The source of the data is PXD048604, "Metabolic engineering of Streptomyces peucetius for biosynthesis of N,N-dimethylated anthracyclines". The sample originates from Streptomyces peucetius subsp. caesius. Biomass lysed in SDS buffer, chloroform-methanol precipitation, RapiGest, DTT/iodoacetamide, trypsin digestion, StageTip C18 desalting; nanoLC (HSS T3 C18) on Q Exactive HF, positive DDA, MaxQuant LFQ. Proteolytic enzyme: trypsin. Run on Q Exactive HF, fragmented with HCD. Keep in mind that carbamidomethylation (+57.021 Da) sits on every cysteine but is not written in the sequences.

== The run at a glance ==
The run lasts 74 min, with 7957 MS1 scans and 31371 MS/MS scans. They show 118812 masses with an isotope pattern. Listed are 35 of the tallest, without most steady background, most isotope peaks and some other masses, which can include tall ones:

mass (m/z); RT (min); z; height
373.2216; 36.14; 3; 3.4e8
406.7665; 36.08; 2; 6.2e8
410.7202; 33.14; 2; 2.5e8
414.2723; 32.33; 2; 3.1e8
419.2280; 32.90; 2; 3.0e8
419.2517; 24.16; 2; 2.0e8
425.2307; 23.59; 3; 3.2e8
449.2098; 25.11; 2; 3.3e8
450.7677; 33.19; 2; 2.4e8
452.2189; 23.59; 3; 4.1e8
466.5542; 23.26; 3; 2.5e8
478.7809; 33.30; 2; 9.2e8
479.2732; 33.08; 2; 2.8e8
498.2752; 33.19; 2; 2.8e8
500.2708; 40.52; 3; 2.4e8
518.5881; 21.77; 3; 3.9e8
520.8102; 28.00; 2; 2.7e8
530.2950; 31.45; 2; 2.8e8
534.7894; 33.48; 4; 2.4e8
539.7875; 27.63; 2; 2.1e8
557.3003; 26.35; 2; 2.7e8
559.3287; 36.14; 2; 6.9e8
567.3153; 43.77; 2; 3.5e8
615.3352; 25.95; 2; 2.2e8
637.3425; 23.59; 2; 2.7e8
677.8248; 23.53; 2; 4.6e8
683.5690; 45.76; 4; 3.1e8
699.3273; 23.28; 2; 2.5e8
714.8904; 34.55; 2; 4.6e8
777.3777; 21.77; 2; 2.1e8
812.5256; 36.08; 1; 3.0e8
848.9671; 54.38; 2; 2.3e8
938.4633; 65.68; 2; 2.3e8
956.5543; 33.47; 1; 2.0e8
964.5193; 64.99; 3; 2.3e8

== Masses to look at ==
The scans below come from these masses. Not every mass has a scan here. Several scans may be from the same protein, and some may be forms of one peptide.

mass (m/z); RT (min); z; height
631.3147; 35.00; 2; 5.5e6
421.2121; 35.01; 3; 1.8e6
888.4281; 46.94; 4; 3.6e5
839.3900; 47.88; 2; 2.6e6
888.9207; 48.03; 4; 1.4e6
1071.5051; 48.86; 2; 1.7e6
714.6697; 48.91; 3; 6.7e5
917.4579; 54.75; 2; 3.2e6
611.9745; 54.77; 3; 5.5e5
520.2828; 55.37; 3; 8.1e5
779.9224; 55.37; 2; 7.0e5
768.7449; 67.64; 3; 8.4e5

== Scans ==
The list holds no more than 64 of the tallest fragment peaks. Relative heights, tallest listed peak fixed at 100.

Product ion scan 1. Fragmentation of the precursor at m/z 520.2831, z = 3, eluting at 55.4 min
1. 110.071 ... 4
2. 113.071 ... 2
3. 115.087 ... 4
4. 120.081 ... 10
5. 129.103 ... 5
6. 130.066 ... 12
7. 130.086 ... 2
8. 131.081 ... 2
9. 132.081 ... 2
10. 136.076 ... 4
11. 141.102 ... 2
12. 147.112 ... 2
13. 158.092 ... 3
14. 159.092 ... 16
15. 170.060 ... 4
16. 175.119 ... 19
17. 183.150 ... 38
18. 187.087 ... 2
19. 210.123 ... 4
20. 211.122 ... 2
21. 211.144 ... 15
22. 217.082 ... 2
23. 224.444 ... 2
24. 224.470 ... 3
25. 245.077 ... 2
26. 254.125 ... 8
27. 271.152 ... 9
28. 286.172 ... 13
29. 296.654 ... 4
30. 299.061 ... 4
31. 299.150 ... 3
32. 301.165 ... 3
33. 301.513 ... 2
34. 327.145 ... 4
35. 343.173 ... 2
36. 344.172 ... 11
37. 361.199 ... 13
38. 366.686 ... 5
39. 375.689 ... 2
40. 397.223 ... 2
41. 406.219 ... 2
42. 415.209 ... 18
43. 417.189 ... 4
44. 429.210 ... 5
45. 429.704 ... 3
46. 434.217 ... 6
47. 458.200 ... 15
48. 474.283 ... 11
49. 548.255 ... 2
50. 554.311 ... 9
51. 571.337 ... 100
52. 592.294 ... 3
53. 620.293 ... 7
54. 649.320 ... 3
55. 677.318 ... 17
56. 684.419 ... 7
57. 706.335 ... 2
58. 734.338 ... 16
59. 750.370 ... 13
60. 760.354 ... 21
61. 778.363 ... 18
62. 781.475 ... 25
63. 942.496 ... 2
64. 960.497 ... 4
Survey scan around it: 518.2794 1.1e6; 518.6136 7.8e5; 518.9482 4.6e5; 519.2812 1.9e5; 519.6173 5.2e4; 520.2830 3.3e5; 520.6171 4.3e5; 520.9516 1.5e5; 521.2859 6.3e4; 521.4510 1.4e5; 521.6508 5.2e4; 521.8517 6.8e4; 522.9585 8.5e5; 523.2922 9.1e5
Sequences that fit: {"NRYWGTPLPIWR": "confident, 99%"}
Interpreted peaks: 175.119 y1 +R, 361.199 y2 +W, 474.283 y3 +I, 571.337 y4 +P, 286.172 y4²⁺, 684.419 y5 +L, 781.475 y6 +P, 271.152 b2 +NR, 434.217 b3 +Y, 620.293 b4 +W, 677.318 b5 +G, 778.363 b6 +T, 158.092 y1-NH3, 344.172 y2-NH3, 554.311 y4-NH3, 254.125 b2-NH3, 417.189 b3-NH3, 760.354 b6-H2O, 429.210 b7-H2O²⁺, 429.704 b7-NH3²⁺, 406.219 a3, 649.320 a5, 750.370 a6, 183.150 internal PL-CO, 211.144 internal PL, 397.223 internal PIW, 136.076 imm. Y, 159.092 imm. W

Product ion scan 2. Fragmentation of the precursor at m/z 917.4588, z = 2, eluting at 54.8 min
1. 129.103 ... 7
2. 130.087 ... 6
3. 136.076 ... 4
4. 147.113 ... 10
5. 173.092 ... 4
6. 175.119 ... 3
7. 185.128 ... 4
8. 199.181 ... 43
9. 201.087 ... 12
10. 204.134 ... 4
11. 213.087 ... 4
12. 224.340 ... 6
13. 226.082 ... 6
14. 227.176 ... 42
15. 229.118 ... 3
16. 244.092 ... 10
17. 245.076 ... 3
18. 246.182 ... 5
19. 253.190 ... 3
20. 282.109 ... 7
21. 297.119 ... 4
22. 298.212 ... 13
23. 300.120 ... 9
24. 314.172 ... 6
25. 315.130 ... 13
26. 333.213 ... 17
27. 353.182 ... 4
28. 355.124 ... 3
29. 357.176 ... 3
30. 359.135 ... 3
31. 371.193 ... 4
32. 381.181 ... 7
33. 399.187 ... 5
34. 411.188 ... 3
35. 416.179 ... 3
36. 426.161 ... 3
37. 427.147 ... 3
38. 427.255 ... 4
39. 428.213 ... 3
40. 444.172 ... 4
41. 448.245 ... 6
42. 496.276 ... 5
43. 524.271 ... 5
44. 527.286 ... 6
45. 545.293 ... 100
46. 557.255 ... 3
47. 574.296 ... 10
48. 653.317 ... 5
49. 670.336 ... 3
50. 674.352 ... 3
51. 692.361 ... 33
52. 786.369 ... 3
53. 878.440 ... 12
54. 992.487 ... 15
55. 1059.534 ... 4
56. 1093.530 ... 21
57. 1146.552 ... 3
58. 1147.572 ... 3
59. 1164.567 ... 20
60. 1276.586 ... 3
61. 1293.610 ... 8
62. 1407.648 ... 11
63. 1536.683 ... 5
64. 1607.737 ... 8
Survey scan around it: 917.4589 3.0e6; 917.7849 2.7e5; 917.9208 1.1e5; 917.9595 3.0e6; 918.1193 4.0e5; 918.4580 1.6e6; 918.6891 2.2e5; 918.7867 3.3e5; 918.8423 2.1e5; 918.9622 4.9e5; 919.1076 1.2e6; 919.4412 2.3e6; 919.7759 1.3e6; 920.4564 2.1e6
Sequences that fit: {"LLAENEATNWFPDSVK": "confident, 99%"}
Interpreted peaks: 147.113 y1 +K, 246.182 y2 +V, 333.213 y3 +S, 545.293 y5 +PD, 692.361 y6 +F, 878.440 y7 +W, 992.487 y8 +N, 1093.530 y9 +T, 1164.567 y10 +A, 1293.610 y11 +E, 1407.648 y12 +N, 1536.683 y13 +E, 1607.737 y14 +A, 227.176 b2 +LL, 298.212 b3 +A, 427.255 b4 +E, 670.336 b6 +NE, 129.103 y1-H2O, 130.087 y1-NH3, 527.286 y5-H2O, 674.352 y6-H2O, 1146.552 y10-H2O, 1276.586 y11-NH3, 524.271 b5-NH3, 653.317 b6-NH3, 199.181 a2, 173.092 internal AT, 185.128 internal LA, 201.087 internal AE, 213.087 internal PD, 226.082 internal EN-H2O, 244.092 internal EN, 282.109 internal PDS-H2O, 297.119 internal AEN-H2O, 300.120 internal PDS, 314.172 internal LAE, 315.130 internal AEN, 399.187 internal PDSV, 416.179 internal NEAT, 428.213 internal LAEN, 444.172 internal AENE

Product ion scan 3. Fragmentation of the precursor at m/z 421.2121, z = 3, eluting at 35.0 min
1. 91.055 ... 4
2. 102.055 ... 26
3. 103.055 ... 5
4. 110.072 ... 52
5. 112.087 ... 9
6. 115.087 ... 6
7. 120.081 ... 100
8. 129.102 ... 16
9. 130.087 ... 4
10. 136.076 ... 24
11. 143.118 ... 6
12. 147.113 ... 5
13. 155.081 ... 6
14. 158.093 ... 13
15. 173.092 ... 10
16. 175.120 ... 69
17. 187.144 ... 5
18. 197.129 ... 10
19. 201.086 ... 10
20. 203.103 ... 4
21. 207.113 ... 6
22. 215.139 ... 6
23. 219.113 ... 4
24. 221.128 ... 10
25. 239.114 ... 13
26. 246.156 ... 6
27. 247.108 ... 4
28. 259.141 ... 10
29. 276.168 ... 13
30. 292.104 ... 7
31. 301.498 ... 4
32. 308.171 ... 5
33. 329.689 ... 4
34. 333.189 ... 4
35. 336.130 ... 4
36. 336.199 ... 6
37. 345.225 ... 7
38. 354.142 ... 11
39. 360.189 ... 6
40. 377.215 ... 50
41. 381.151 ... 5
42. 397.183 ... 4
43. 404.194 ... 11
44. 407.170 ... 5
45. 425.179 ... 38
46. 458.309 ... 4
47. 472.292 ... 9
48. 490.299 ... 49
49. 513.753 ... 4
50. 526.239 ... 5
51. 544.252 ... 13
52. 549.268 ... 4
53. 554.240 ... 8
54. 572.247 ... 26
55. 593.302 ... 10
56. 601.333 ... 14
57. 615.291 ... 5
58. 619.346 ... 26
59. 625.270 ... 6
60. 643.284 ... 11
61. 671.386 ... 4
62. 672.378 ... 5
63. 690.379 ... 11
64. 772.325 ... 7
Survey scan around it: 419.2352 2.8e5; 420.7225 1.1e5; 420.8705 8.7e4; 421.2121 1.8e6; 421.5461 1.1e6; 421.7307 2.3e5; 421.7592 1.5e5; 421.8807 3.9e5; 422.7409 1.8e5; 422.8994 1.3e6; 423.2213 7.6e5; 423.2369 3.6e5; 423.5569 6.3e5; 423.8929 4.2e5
Sequences that fit: {"HTDAFAELTTR": "confident, 99%"}
Interpreted peaks: 175.120 y1 +R, 276.168 y2 +T, 377.215 y3 +T, 490.299 y4 +L, 619.346 y5 +E, 690.379 y6 +A, 239.114 b2 +HT, 354.142 b3 +D, 425.179 b4 +A, 572.247 b5 +F, 643.284 b6 +A, 772.325 b7 +E, 544.252 b10²⁺ +LTT, 158.093 y1-NH3, 259.141 y2-NH3, 360.189 y3-NH3, 472.292 y4-H2O, 601.333 y5-H2O, 336.130 b3-H2O, 407.170 b4-H2O, 554.240 b5-H2O, 625.270 b6-H2O, 397.183 a4, 615.291 a6, 173.092 internal AE-CO, 187.144 internal LT-CO, 197.129 internal LT-H2O, 201.086 internal AE, 203.103 internal TT, 215.139 internal LT, 219.113 internal AF, 102.055 imm. E, 110.072 imm. H, 112.087 imm. R-NH3, 120.081 imm. F

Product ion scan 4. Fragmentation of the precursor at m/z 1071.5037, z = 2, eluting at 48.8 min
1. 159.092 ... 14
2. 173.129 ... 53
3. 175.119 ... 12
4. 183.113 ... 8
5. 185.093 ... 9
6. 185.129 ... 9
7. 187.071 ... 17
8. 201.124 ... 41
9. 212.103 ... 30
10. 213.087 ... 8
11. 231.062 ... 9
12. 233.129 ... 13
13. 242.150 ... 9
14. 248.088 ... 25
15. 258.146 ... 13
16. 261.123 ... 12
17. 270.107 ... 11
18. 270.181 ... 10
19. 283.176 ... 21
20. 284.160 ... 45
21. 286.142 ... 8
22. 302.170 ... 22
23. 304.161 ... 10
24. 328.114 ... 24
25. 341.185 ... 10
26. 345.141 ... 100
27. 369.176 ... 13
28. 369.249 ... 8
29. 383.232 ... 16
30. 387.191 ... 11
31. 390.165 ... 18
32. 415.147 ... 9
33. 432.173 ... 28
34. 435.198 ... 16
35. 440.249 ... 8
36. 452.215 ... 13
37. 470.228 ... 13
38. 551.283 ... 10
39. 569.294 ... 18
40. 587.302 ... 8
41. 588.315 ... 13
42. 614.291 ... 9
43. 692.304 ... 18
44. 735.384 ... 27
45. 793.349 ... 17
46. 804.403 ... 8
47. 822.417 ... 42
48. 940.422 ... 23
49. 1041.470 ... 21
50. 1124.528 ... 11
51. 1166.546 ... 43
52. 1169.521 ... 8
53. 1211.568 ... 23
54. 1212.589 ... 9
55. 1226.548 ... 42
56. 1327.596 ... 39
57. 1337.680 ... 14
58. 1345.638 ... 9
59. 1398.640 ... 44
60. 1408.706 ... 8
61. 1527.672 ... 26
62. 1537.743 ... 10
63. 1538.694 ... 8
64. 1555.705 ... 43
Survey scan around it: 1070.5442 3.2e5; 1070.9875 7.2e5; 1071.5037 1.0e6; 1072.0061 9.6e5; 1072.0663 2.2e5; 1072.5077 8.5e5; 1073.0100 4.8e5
Sequences that fit: {"ALGQGWEATGQTFTGAEMER selected as M+2": "fairly confident, 95%", "ALGQ[Deamidated]GWEATGQTFTGAEMER selected as M+1": "doubtful, 5%"}
Deamidation and a 13C precursor both add about 1 Da.
Interpreted peaks under the best match: 175.119 y1 +R, 304.161 y2 +E, 435.198 y3 +M, 692.304 y6 +GAE, 793.349 y7 +T, 940.422 y8 +F, 1041.470 y9 +T, 1169.521 y10 +Q, 1226.548 y11 +G, 1327.596 y12 +T, 1398.640 y13 +A, 1527.672 y14 +E, 185.129 b2 +AL, 242.150 b3 +G, 159.092 imm. W

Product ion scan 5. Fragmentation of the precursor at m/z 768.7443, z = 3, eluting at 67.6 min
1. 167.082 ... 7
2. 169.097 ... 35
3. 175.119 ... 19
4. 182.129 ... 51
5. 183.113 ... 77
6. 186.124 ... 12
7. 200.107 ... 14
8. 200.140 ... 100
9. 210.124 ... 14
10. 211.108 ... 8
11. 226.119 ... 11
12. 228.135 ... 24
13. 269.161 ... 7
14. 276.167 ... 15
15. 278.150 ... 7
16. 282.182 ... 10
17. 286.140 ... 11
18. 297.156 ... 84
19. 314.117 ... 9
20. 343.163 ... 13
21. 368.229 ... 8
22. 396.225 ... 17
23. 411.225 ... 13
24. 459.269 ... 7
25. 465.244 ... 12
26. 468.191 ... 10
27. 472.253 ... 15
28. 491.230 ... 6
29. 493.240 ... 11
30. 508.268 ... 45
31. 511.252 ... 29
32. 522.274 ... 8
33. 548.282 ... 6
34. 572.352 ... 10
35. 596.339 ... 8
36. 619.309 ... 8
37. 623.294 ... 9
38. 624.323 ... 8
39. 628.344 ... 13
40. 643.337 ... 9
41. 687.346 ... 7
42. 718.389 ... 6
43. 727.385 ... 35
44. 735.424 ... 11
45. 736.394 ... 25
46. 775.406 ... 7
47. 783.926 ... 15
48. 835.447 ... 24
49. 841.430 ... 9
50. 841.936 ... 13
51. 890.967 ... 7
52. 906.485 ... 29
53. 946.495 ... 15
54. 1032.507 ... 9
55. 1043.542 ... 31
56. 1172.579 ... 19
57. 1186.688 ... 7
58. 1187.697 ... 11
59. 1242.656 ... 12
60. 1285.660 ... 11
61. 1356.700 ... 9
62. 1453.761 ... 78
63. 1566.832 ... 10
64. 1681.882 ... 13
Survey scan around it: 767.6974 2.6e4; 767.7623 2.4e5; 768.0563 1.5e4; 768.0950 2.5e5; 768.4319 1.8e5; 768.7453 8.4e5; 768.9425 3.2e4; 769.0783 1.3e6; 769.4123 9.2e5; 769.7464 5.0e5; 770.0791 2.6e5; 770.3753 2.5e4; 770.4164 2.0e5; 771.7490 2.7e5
Sequences that fit: {"QVPAQVDLPALEHAVLDFWR": "confident, 99%"}
Interpreted peaks: 175.119 y1 +R, 508.268 y3 +FW, 623.294 y4 +D, 835.447 y6 +VL, 906.485 y7 +A, 1043.542 y8 +H, 522.274 y8²⁺, 1172.579 y9 +E, 1285.660 y10 +L, 643.337 y10²⁺, 1356.700 y11 +A, 1453.761 y12 +P, 727.385 y12²⁺, 1566.832 y13 +L, 783.926 y13²⁺, 1681.882 y14 +D, 841.430 y14²⁺, 890.967 y15²⁺ +V, 228.135 b2 +QV, 396.225 b4 +PA, 775.406 y13-NH3²⁺, 946.495 y16-NH3²⁺, 210.124 b2-H2O, 211.108 b2-NH3, 200.140 a2, 368.229 a4, 169.097 internal PA, 282.182 internal LPA, 297.156 internal PAQ, 343.163 internal QVD, 411.225 internal PALE, 511.252 internal PAQVD, 548.282 internal PALEH, 841.936 y14²⁺ 13C

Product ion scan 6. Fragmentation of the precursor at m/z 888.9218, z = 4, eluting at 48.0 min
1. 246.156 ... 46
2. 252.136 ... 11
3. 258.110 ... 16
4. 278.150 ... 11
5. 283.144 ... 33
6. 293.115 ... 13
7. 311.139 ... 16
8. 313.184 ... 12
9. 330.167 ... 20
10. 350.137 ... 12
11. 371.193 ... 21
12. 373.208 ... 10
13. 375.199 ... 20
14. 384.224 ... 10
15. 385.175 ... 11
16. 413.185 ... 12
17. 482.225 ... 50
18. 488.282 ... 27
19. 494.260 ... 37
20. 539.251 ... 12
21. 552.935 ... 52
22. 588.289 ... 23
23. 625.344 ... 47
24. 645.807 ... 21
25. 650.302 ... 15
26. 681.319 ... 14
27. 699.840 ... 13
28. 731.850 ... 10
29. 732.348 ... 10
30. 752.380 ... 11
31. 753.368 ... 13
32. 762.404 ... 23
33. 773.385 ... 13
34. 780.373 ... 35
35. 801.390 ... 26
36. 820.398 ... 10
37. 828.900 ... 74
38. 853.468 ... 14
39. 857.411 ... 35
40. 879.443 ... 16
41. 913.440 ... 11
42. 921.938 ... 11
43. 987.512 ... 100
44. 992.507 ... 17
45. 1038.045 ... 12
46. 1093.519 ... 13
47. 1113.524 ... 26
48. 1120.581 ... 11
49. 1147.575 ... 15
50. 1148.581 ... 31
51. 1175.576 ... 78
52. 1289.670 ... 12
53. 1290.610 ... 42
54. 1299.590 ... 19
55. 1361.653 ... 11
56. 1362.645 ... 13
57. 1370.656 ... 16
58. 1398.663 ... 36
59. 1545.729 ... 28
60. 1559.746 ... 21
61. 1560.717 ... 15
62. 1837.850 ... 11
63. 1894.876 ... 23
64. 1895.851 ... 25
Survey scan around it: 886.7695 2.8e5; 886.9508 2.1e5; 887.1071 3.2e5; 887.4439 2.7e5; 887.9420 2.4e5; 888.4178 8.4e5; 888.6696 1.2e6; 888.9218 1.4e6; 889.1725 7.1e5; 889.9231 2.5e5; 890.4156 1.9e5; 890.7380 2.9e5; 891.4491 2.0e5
Sequences that fit: {"SLEQSEGRPEWVFYEGPPTAN[Deamidated]GMPGAHHIEAR selected as M+2": "fairly confident, 90%"}
Interpreted peaks: 246.156 y2 +AR, 375.199 y3 +E, 488.282 y4 +I, 625.344 y5 +H, 762.404 y6 +H, 987.512 y9 +PGA, 494.260 y9²⁺, 1175.576 y11 +GM, 588.289 y11²⁺, 1290.610 y12 +N[Deamidated], 645.807 y12²⁺, 1361.653 y13 +A, 681.319 y13²⁺, 731.850 y14²⁺ +T, 1559.746 y15 +P, 780.373 y15²⁺, 828.900 y16²⁺ +P, 552.935 y16³⁺, 857.411 y17²⁺ +G, 921.938 y18²⁺ +E, 330.167 b3 +SLE, 1113.524 b10, 1299.590 b11 +W, 650.302 b11²⁺, 1398.663 b12 +V, 699.840 b12²⁺, 1545.729 b13 +F, 773.385 b13²⁺, 1837.850 b15 +YE, 1894.876 b16 +G, 820.398 y16-NH3²⁺, 252.136 internal GPP, 258.110 internal EQ, 283.144 internal FY-CO, 293.115 internal YE, 311.139 internal FY, 350.137 internal YEG, 371.193 internal LEQ, 385.175 internal PTAN[Deamidated], 413.185 internal PEW, 482.225 internal PPTAN[Deamidated], 539.251 internal VFYE, 732.348 y14²⁺ 13C, 1362.645 y13 13C

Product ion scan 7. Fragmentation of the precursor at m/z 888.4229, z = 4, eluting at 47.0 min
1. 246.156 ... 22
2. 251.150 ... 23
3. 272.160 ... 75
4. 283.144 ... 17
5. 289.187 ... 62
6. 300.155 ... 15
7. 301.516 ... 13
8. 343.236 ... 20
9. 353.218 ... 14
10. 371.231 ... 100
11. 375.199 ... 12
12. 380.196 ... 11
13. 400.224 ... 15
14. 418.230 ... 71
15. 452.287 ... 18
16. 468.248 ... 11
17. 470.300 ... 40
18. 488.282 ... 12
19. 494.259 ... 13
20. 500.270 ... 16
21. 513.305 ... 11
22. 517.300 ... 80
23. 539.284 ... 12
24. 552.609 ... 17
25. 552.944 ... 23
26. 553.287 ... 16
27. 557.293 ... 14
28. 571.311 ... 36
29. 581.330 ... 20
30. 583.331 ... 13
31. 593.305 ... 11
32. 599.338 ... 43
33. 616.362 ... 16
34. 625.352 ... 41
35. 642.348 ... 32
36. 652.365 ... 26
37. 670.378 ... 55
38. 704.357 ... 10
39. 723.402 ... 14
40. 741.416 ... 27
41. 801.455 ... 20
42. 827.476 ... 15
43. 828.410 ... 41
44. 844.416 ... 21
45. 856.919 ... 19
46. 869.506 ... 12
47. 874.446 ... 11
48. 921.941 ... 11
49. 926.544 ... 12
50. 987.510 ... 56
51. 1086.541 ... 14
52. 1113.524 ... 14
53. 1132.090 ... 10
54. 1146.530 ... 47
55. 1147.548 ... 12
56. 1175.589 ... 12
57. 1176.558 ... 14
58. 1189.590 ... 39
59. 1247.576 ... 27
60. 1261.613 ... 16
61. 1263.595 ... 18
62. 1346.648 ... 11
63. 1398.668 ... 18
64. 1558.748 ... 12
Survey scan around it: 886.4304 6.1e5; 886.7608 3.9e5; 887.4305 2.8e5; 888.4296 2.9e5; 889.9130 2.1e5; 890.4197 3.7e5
Sequences that fit: {"SLEQSEGRPEWVFYEGPPTANGMPGAHHIEAR selected as M+1": "fairly confident, 90%"}
Interpreted peaks: 246.156 y2 +AR, 375.199 y3 +E, 488.282 y4 +I, 625.352 y5 +H, 987.510 y9, 494.259 y9²⁺, 1175.589 y11 +GM, 1558.748 y15, 828.410 y16²⁺ +P, 552.609 y16³⁺, 856.919 y17²⁺ +G, 1113.524 b10, 1398.668 b12 +WV, 552.944 y16³⁺ 13C

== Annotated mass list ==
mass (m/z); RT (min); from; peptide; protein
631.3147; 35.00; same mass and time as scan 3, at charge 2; HTDAFAELTTR; ileS
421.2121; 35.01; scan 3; HTDAFAELTTR; ileS
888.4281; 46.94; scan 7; SLEQSEGRPEWVFYEGPPTANGMPGAHHIEAR selected as M+1; ileS
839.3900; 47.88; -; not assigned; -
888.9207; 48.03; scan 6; SLEQSEGRPEWVFYEGPPTAN[Deamidated]GMPGAHHIEAR selected as M+2; ileS
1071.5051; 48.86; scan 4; ALGQGWEATGQTFTGAEMER selected as M+2; ileS
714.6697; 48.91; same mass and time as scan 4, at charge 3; ALGQGWEATGQTFTGAEMER selected as M+2; ileS
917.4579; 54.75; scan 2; LLAENEATNWFPDSVK; ileS
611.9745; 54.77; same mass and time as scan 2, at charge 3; LLAENEATNWFPDSVK; ileS
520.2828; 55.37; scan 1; NRYWGTPLPIWR; ileS
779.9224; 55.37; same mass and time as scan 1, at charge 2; NRYWGTPLPIWR; ileS
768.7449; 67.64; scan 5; QVPAQVDLPALEHAVLDFWR; ileS

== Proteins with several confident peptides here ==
- Scans 1, 2, 3, 4, 5, 6 and 7: 6 peptides of Isoleucine--tRNA ligase (ileS, A0ABY6I3Z1). These scans cover residues 8-27, 35-66, 131-141, 271-290, 423-438 and 457-468 of its 1045 residues.